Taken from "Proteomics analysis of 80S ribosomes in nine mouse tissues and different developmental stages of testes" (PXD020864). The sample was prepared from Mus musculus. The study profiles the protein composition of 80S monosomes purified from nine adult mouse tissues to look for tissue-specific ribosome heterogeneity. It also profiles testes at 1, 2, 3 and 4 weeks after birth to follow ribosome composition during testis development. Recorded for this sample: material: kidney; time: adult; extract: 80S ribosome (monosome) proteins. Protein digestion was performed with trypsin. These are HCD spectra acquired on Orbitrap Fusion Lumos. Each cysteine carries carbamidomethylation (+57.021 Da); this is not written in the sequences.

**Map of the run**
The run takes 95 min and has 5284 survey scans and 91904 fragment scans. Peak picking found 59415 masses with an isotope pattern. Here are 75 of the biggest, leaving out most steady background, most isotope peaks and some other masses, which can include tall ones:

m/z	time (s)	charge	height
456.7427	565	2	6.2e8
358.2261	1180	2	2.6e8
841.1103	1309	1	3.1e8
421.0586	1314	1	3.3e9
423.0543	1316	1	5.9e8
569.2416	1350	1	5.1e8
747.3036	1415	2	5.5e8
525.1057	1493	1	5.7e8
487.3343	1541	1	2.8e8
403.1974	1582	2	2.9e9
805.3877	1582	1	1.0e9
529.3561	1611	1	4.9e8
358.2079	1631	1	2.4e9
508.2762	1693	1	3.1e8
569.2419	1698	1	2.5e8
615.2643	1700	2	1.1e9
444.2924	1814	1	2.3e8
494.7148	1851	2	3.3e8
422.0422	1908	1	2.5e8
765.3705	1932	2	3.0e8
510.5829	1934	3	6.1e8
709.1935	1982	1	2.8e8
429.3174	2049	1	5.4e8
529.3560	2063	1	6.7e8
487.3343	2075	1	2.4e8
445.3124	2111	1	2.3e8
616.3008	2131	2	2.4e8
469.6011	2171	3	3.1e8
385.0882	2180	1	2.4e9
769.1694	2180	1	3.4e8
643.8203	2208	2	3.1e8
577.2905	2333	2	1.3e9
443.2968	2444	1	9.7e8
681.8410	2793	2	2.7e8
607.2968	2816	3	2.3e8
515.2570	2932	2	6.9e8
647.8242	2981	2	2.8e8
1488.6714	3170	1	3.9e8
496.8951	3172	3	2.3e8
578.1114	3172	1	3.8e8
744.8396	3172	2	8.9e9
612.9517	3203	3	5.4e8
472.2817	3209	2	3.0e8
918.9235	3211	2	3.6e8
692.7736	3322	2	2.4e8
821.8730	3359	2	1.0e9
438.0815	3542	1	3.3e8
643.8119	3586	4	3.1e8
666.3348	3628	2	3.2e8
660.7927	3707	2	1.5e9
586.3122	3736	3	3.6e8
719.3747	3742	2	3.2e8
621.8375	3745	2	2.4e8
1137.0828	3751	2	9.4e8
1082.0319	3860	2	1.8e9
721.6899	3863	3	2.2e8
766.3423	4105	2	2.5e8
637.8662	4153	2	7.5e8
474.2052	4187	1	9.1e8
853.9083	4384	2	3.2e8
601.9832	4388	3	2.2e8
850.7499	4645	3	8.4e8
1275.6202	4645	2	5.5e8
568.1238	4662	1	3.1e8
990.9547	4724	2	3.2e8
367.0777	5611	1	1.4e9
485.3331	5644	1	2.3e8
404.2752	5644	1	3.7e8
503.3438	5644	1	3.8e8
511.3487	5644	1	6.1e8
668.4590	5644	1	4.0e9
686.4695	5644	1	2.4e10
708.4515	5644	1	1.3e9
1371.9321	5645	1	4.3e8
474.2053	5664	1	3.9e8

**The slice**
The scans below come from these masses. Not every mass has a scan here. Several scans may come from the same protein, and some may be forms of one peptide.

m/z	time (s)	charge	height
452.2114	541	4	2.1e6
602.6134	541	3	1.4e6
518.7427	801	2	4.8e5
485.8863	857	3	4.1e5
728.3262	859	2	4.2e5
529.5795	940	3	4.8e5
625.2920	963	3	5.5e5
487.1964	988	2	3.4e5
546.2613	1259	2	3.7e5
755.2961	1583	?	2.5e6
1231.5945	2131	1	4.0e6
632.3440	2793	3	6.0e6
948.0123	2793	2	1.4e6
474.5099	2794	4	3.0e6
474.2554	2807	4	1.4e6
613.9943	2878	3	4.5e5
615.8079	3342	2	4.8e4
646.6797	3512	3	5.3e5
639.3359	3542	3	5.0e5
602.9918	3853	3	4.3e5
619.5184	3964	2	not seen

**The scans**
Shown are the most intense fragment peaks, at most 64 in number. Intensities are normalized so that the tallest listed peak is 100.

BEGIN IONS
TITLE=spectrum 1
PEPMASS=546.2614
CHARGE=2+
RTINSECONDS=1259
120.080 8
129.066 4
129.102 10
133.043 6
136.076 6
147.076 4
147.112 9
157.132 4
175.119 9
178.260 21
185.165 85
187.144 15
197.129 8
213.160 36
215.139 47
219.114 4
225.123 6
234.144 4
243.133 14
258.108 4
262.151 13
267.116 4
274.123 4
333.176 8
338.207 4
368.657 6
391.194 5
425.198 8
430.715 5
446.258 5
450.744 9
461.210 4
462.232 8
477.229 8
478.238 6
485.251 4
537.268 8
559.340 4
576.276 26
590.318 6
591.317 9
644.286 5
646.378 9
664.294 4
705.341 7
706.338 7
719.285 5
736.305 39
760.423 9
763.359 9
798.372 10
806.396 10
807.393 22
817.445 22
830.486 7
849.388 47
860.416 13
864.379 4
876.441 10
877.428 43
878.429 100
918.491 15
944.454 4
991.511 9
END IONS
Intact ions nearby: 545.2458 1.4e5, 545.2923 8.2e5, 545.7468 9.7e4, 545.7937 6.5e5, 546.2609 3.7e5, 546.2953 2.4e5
Best match: EILCNAESR [confident, 99%]
Protein: DnaJ homolog subfamily C member 12 (Dnajc12, Q9R022)
Interpreted peaks: y1 at 175.119, y2 at 262.151, y3 at 391.194, y4 at 462.232, y5 at 576.276, y6 at 736.305, y6++ at 368.657, y7 at 849.388, y7++ at 425.198, b2 at 243.133, y6-NH3 at 719.285, y8-H2O at 944.454, b2-H2O at 225.123, b3-H2O at 338.207, a2 at 215.139, imm C(cam) at 133.043
Probably mixed in: VIATDINESK/2 at m/z 545.29, with y1 at 147.112, b2 at 213.160, y2 at 234.144, y4 at 477.229, y5 at 590.318, y6 at 705.341, y8 at 877.428

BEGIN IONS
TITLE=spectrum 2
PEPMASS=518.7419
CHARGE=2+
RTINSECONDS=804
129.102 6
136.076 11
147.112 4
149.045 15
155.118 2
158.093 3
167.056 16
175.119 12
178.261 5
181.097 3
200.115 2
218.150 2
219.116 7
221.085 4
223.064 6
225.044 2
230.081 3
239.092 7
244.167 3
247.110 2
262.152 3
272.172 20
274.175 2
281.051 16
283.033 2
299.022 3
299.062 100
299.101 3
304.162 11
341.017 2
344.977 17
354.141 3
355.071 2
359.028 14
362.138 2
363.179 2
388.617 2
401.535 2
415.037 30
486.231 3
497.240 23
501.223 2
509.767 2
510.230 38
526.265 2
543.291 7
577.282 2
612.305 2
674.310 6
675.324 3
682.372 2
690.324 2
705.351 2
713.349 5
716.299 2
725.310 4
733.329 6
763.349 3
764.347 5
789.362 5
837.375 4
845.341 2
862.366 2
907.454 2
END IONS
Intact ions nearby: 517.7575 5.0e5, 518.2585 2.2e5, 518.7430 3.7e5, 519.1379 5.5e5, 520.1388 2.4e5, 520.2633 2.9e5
Best match: [Carbamyl]-RYPSGEER [possible, 40%]; something else [possible, 60%]
Protein: NADH dehydrogenase [ubiquinone] iron-sulfur protein 8, mitochondrial (Ndufs8, Q8K3J1), if the peptide is right
Interpreted peaks: y1 at 175.119, y2 at 304.162, y6 at 674.310, y7 at 837.375, b1 at 200.115, b2 at 363.179, b6 at 733.329, b7 at 862.366, y1-NH3 at 158.093, b6-NH3 at 716.299, b7-NH3 at 845.341, precursor-NH3++ at 510.230, imm Y at 136.076

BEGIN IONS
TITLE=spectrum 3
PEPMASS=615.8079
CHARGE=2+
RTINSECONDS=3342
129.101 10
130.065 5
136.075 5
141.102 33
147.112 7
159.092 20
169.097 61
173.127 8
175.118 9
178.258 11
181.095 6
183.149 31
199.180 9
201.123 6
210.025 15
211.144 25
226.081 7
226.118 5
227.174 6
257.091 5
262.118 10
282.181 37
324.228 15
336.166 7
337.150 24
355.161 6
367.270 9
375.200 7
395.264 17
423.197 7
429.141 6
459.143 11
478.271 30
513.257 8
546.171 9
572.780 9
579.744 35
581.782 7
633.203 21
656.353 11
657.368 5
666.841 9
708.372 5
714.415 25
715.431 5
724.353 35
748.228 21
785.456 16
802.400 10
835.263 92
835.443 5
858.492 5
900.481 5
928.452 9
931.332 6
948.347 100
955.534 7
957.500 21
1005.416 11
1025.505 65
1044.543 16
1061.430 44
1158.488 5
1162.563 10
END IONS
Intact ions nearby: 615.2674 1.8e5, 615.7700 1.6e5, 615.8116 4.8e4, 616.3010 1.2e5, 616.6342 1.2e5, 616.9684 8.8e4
Best match: WSGDAPSELLR [probable, 90%]
Protein: DnaJ homolog subfamily C member 12 (Dnajc12, Q9R022)
Interpreted peaks: y1 at 175.118, y6 at 714.415, y7 at 785.456, y8 at 900.481, y9 at 957.500, y10 at 1044.543, imm W at 159.092

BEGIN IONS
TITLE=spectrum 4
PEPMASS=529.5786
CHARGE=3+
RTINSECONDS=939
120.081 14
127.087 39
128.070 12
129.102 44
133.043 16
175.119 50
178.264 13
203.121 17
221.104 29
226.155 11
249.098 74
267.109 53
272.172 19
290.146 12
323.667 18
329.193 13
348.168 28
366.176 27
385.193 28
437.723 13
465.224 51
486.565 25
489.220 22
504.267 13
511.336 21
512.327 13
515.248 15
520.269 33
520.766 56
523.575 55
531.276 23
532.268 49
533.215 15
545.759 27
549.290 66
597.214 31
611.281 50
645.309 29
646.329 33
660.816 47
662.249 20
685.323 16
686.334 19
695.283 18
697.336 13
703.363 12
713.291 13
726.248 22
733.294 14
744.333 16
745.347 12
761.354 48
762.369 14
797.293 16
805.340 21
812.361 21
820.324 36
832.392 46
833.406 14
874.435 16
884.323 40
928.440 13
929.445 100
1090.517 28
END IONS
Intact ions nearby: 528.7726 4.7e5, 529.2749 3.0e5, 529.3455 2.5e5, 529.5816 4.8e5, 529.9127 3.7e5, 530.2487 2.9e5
Best match: EHVMSEIDNNKDR [confident, 99%]
Protein: Nucleobindin-2 (Nucb2, P81117)
Interpreted peaks: y1 at 175.119, y2 at 290.146, y5 at 646.329, y5++ at 323.667, y6 at 761.354, y7 at 874.435, y7++ at 437.723, y9 at 1090.517, y9++ at 545.759, y10++ at 611.281, y11++ at 660.816, y12+++ at 486.565, b2 at 267.109, b3 at 366.176, b6 at 713.291, y6-NH3 at 744.333, b2-H2O at 249.098, b3-H2O at 348.168, b6-H2O at 695.283, precursor-H2O+++ at 523.575

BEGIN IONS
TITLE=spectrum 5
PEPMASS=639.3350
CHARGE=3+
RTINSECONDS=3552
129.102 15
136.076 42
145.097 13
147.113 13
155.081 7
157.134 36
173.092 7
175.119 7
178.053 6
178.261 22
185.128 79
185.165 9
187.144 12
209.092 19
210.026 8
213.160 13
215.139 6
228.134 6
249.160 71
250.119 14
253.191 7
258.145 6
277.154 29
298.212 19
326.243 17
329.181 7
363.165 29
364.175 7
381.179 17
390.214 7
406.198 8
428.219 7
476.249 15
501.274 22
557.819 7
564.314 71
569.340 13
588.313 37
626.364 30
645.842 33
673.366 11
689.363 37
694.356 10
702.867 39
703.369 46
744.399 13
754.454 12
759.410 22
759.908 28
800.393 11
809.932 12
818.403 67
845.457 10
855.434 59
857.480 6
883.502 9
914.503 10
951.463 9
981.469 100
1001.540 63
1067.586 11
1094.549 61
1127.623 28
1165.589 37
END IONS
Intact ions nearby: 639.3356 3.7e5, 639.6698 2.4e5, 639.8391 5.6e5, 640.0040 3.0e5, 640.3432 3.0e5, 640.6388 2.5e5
Best match: EPATINYPFEKGPLSPR [confident, 99%]
Protein: NADH dehydrogenase [ubiquinone] iron-sulfur protein 8, mitochondrial (Ndufs8, Q8K3J1)
Interpreted peaks: y1 at 175.119, y5 at 569.340, y6 at 626.364, y7 at 754.454, y8 at 883.502, y10 at 1127.623, y10++ at 564.314, y11++ at 645.842, y12++ at 702.867, y13++ at 759.410, y14++ at 809.932, y15++ at 845.457, y4-NH3++ at 228.134, y12-NH3++ at 694.356, b2-H2O at 209.092, b4-H2O at 381.179, internal TIN at 329.181, imm Y at 136.076, y12++ M+1 at 703.369, y13++ M+1 at 759.908
Probably mixed in: IALYETPTGWK/2 at m/z 639.84, with y1 at 147.113, b2 at 185.128, b3 at 298.212, y3 at 390.214, y5 at 588.313, y6 at 689.363, y7 at 818.403, y8 at 981.469, y9 at 1094.549, y10 at 1165.589

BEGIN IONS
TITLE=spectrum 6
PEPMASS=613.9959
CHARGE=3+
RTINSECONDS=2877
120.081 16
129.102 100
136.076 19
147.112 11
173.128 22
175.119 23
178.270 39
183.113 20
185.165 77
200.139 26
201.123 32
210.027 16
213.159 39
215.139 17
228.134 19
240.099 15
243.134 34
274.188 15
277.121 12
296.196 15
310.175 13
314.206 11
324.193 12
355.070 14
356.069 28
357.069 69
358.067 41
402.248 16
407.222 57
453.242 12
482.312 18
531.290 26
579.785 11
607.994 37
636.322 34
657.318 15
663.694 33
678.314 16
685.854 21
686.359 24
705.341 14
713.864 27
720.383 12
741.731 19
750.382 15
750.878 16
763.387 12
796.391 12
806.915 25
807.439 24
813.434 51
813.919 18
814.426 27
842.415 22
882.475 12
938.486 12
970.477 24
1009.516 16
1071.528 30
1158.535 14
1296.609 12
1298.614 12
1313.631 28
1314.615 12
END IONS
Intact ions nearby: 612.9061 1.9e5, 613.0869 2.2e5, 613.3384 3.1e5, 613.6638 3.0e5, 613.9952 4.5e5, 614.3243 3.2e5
Best match: QVIEVLETDPHFREK [probable, 90%]
Protein: Nucleobindin-2 (Nucb2, P81117)
Interpreted peaks: y1 at 147.112, y6 at 813.434, y6++ at 407.222, y9++ at 579.785, y10++ at 636.322, y11++ at 685.854, y12++ at 750.382, y13++ at 806.915, b2 at 228.134, y1-H2O at 129.102, b3-NH3 at 324.193, b9-H2O at 1009.516, a2 at 200.139, precursor-H2O+++ at 607.994, imm F at 120.081, y11++ M+1 at 686.359, y12++ M+1 at 750.878

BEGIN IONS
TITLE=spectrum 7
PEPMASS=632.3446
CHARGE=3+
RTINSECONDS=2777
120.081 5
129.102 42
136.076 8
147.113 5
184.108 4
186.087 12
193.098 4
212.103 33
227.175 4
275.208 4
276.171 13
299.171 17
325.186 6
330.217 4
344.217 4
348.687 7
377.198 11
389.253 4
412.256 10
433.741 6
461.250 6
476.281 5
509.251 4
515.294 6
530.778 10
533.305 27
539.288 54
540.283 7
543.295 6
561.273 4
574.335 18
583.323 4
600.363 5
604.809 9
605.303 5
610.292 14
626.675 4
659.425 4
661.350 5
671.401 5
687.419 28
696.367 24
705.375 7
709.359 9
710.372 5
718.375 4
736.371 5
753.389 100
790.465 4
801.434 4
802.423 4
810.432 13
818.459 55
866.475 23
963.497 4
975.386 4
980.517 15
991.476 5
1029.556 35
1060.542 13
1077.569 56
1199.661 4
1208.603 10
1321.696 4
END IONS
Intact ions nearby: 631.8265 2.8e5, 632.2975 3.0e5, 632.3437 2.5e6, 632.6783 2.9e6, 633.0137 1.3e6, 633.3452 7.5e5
Best match: FKGQILMPNIGYGSNKK [confident, 99%]
Protein: Large ribosomal subunit protein eL32 (Rpl32, P62911)
Interpreted peaks: y1 at 147.113, y2 at 275.208, y3 at 389.253, y4 at 476.281, y5 at 533.305, y6 at 696.367, y6++ at 348.687, y7 at 753.389, y7++ at 377.198, y8 at 866.475, y8++ at 433.741, y9 at 980.517, y10 at 1077.569, y10++ at 539.288, y11 at 1208.603, y11++ at 604.809, y12 at 1321.696, y12++ at 661.350, y15++ at 810.432, y16+++ at 583.323, b2 at 276.171, b4 at 461.250, b5 at 574.335, b6 at 687.419, b6++ at 344.217, b7 at 818.459, b9 at 1029.556, b11 at 1199.661, b13++ at 710.372, y1-H2O at 129.102, y5-H2O at 515.294, y9-NH3 at 963.497, y10-NH3 at 1060.542, y10-NH3++ at 530.778, b7-NH3 at 801.434, a6 at 659.425, a7 at 790.465, precursor-NH3+++ at 626.675, internal PN-CO at 184.108, internal GQ at 186.087, internal PN at 212.103, internal IL at 227.175, internal GQI at 299.171, internal PNI at 325.186, internal GQIL at 412.256, imm F at 120.081, imm Y at 136.076

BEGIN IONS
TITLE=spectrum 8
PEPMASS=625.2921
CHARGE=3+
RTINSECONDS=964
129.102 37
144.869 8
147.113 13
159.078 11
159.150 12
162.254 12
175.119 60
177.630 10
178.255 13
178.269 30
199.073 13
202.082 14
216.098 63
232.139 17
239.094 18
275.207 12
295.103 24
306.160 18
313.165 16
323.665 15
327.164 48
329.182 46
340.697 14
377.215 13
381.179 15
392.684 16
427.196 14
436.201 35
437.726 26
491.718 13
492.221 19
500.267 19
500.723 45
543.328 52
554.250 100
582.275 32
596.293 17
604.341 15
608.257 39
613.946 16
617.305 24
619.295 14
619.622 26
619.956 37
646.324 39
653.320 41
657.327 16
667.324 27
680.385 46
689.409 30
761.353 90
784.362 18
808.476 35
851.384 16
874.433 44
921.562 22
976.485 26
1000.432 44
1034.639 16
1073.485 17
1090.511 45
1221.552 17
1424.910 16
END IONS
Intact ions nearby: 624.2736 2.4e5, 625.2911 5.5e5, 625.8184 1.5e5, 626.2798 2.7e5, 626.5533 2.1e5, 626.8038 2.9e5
Relative to scan 4, the neutral mass is about 287.14 Da heavier. Shared peaks include scan 4's y1, y5, y5++, y6, y7, y7++ and y9. Moved by the same mass: scan 4's b2 to 554.250 (b4 here), b3 to 653.320 (b5 here), b6 to 1000.432 (b8 here).
Best match: MREHVMSEIDNNKDR [confident, 99%]
Protein: Nucleobindin-2 (Nucb2, P81117)
Interpreted peaks: y1 at 175.119, y5 at 646.324, y5++ at 323.665, y6 at 761.353, y6++ at 381.179, y7 at 874.433, y7++ at 437.726, y9 at 1090.511, y10 at 1221.552, b4 at 554.250, b5 at 653.320, b5++ at 327.164, b6 at 784.362, b6++ at 392.684, b7++ at 436.201, b8 at 1000.432, b8++ at 500.723, y9-NH3 at 1073.485, b7-H2O++ at 427.196, b8-H2O++ at 491.718, precursor-H2O+++ at 619.295, precursor-NH3+++ at 619.622, precursor-NH3+++ M+1 at 619.956

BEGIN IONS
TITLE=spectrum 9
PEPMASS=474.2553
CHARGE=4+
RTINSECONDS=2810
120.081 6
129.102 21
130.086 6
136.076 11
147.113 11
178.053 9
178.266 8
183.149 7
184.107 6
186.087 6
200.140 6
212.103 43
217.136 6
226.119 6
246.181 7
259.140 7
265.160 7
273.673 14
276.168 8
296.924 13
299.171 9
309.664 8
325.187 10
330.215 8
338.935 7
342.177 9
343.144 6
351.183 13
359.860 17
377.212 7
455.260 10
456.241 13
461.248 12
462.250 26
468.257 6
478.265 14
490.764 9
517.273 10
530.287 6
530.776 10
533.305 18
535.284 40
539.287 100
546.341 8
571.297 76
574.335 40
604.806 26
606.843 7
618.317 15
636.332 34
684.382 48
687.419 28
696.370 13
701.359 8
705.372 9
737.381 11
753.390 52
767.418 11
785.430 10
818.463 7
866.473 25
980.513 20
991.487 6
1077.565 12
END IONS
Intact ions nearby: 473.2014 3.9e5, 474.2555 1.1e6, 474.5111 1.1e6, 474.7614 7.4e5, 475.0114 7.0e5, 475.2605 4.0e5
Best match: no reliable match

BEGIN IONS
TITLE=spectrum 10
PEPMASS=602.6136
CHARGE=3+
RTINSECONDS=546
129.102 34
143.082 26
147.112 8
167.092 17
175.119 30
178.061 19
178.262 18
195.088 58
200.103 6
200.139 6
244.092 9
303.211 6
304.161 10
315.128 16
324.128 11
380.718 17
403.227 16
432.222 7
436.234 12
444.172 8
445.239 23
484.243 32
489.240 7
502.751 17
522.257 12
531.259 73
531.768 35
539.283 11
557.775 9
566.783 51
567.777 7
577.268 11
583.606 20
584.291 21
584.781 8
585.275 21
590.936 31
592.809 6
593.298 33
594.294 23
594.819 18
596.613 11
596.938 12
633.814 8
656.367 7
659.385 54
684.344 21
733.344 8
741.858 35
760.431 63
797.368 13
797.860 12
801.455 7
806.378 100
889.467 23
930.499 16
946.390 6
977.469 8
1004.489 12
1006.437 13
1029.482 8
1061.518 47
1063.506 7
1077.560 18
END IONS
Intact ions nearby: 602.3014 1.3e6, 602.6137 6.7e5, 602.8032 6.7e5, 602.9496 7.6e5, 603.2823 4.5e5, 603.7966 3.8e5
Best match: GHEDTIADQEANRHGR [probable, 90%]
Protein: Serum amyloid A-1 protein (Saa1, P05366)
Interpreted peaks: y1 at 175.119, y8++ at 484.243, y10++ at 577.268, y11++ at 633.814, y12++ at 684.344, y13++ at 741.858, y14++ at 806.378, y15+++ at 583.606, b2 at 195.088, b3 at 324.128, y13-NH3++ at 733.344, y14-H2O++ at 797.368, y14-NH3++ at 797.860, a2 at 167.092, precursor-H2O+++ at 596.613, precursor-NH3+++ at 596.938
Probably mixed in: AAGDETGAKVER/2 at m/z 602.30, with b2 at 143.082, b3 at 200.103, y2 at 304.161, b4 at 315.128, b5 at 444.172, y6 at 659.385, y7 at 760.431, b11 at 1029.482, y10 at 1061.518

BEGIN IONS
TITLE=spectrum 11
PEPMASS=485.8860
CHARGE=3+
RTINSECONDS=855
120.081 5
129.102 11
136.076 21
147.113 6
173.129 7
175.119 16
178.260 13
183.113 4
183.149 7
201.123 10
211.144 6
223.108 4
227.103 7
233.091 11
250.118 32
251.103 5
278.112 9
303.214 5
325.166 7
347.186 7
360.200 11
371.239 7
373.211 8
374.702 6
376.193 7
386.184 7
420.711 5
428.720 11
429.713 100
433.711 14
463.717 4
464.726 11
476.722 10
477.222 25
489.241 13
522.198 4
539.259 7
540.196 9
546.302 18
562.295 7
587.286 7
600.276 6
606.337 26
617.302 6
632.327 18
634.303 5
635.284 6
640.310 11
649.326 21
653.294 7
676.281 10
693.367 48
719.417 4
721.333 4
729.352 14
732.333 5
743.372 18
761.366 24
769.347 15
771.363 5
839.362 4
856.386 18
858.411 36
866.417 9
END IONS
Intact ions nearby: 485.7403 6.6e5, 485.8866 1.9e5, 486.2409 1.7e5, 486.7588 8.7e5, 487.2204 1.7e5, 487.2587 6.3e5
Best match: GHEDTIADQEANR [probable, 90%]
Protein: Serum amyloid A-1 protein (Saa1, P05366)
Interpreted peaks: y1 at 175.119, y3 at 360.200, y4 at 489.241, y5 at 617.302, y6 at 732.333, b5 at 540.196, b6 at 653.294, b8 at 839.362, y5-NH3 at 600.276, b5-H2O at 522.198, b6-H2O at 635.284
Probably mixed in: LSETYSNR/2 at m/z 485.23, with b2 at 201.123, y3 at 376.193, y4 at 539.259, y5 at 640.310, y6 at 769.347, y7 at 856.386

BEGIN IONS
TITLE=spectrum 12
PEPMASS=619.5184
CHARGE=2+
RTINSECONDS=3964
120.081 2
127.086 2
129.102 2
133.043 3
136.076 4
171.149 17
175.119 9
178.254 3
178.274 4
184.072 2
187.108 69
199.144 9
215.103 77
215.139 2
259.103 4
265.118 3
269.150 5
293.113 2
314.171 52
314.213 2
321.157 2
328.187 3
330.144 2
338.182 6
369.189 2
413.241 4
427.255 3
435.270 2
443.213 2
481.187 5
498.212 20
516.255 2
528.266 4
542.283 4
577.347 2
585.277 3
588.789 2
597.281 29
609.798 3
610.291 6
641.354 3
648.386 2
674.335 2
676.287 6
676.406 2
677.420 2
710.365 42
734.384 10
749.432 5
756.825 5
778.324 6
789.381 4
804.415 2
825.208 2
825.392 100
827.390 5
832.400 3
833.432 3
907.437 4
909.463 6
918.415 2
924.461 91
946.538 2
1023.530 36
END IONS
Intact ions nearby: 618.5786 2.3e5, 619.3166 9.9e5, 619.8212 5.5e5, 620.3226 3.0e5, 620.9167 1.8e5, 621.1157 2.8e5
Best match: no confident match
Seems to contain ions of: DVVVDLVCYR/2 at m/z 619.32, with y1 at 175.119, b2 at 215.103, b3 at 314.171, y2 at 338.182, b4 at 413.241, y3 at 498.212, b5 at 528.266, y4 at 597.281, b6 at 641.354, y5 at 710.365, y6 at 825.392, y7 at 924.461, y8 at 1023.530

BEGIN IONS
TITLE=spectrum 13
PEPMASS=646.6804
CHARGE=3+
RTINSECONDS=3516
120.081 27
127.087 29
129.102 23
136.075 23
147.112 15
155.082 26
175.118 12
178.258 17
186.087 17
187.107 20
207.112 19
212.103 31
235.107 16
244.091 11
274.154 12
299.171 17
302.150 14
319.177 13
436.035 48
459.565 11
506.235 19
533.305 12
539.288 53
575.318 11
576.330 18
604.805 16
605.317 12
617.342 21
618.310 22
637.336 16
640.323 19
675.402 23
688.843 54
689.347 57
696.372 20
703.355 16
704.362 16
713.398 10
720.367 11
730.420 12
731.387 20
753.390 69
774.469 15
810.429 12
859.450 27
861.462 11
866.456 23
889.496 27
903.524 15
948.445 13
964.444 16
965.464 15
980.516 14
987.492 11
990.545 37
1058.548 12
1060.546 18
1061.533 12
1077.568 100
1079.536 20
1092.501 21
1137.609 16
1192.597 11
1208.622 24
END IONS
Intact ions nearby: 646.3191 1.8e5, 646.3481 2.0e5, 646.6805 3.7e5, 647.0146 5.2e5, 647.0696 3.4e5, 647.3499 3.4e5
Relative to scan 7, the neutral mass is about 43.01 Da heavier. The peaks in common include scan 7's y7, y8, y9, y10, y10++, y11, y11++ and y15++. Shifted by that mass: scan 7's b2 to 319.177, b5 to 617.342, b6 to 730.420, b7 to 861.462.
Best match: FK[Carbamyl]GQILMPNIGYGSNKK [likely, 65%]; [Carbamyl]-FKGQILMPNIGYGSNKK [unlikely, 20%]; something else [unlikely, 15%]
The doubt is over which residue is modified.
Protein: Large ribosomal subunit protein eL32 (Rpl32, P62911)
Interpreted peaks for the first candidate: y1 at 147.112, y5 at 533.305, y6 at 696.372, y7 at 753.390, y8 at 866.456, y9 at 980.516, y10 at 1077.568, y10++ at 539.288, y11 at 1208.622, y11++ at 604.805, y15++ at 810.429, b2 at 319.177, b5 at 617.342, b6 at 730.420, b7 at 861.462, b12++ at 703.355, y1-H2O at 129.102, y10-NH3 at 1060.546, b2-NH3 at 302.150, b6-NH3 at 713.398, internal GQI at 299.171, imm F at 120.081, imm Y at 136.075

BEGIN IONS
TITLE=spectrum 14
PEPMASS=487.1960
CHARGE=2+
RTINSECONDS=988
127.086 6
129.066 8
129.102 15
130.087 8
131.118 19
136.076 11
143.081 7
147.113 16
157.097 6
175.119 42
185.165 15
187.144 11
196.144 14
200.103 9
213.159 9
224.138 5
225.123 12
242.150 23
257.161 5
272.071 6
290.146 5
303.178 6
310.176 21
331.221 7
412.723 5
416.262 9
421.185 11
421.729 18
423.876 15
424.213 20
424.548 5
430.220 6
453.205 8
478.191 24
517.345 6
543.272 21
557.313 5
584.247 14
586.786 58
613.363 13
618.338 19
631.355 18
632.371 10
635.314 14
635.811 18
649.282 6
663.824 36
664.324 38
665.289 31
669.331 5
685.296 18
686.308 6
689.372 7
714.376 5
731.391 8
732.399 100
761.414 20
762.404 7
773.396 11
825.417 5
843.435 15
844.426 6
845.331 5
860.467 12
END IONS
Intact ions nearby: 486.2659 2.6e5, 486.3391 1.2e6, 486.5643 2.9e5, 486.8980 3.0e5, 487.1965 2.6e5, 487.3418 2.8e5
Best match: QCTYMDR [probable, 90%]
Protein: Phospholipase ABHD3 (Abhd3, Q91ZH7)
Interpreted peaks: y1 at 175.119, y2 at 290.146, y3 at 421.185, y4 at 584.247, y5 at 685.296, y6 at 845.331, b2-NH3 at 272.071, precursor-H2O++ at 478.191, imm Y at 136.076

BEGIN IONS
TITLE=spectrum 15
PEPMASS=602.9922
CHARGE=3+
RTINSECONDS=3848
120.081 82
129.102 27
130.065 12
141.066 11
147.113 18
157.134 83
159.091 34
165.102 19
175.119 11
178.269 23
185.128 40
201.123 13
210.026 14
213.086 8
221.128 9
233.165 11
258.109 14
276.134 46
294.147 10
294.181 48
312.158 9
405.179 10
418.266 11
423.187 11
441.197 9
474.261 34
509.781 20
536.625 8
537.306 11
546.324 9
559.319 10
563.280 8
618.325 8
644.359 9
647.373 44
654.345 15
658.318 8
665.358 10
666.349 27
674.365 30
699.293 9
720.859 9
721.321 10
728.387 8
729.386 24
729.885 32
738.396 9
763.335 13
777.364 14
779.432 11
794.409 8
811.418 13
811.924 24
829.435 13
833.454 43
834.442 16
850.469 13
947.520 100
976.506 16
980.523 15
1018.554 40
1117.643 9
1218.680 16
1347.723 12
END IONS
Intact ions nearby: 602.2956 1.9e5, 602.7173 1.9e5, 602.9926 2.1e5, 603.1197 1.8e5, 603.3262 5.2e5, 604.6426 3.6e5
Best match: ALFQETVAPAIEKDFK [confident, 99%]
Protein: Large ribosomal subunit protein mL41 (Mrpl41, Q9CQN7)
Interpreted peaks: y1 at 147.113, y2 at 294.181, y4 at 537.306, y5 at 666.349, y6 at 779.432, y7 at 850.469, y8 at 947.520, y8++ at 474.261, y9 at 1018.554, y9++ at 509.781, y10 at 1117.643, y10++ at 559.319, y11 at 1218.680, y12 at 1347.723, y12++ at 674.365, y13++ at 738.396, y14++ at 811.924, b2 at 185.128, y1-H2O at 129.102, y7-NH3 at 833.454, y12-H2O++ at 665.358, y13-H2O++ at 729.386, y13-NH3++ at 729.885, a2 at 157.134, internal TV at 201.123, internal QE at 258.109, internal FQ at 276.134, internal FQE at 405.179, internal PAIEKD at 654.345, imm F at 120.081
Probably mixed in: LKEEEVTFWTQSLAK/3 at m/z 603.65, with y4 at 418.266, y5 at 546.324, y6 at 647.373, b6 at 728.387, b7 at 829.435, b8 at 976.506, y8 at 980.523

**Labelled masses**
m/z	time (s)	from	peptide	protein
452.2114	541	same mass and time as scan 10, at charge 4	GHEDTIADQEANRHGR	Saa1
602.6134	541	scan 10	GHEDTIADQEANRHGR	Saa1
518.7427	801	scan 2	[Carbamyl]-RYPSGEER (only a guess)	Ndufs8, if the peptide is right
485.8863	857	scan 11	GHEDTIADQEANR	Saa1
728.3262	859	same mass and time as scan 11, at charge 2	GHEDTIADQEANR	Saa1
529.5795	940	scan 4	EHVMSEIDNNKDR	Nucb2
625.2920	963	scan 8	MREHVMSEIDNNKDR	Nucb2
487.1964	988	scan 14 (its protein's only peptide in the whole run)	QCTYMDR	Abhd3 (rests on one peptide)
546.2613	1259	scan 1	EILCNAESR	Dnajc12
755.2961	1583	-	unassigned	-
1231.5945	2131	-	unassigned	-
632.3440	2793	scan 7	FKGQILMPNIGYGSNKK	Rpl32
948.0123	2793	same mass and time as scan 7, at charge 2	FKGQILMPNIGYGSNKK	Rpl32
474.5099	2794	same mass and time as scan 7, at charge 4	FKGQILMPNIGYGSNKK	Rpl32
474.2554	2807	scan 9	unassigned	-
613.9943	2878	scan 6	QVIEVLETDPHFREK	Nucb2
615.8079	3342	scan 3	WSGDAPSELLR	Dnajc12
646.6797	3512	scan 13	FK[Carbamyl]GQILMPNIGYGSNKK (site uncertain)	Rpl32
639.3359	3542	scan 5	EPATINYPFEKGPLSPR	Ndufs8
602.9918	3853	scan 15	ALFQETVAPAIEKDFK	Mrpl41
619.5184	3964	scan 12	unassigned	-

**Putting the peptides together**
- Scans 1 and 3: 2 peptides of DnaJ homolog subfamily C member 12 (Dnajc12, Q9R022). These scans cover residues 64-72 and 181-191 of its 198 residues.
- Scans 4, 6 and 8: 3 peptides of Nucleobindin-2 (Nucb2, P81117). These scans cover residues 60-74 and 297-311 of its 420 residues.
- Scans 10 and 11: 2 peptides of Serum amyloid A-1 protein (Saa1, P05366). These scans cover residues 90-105 of its 122 residues.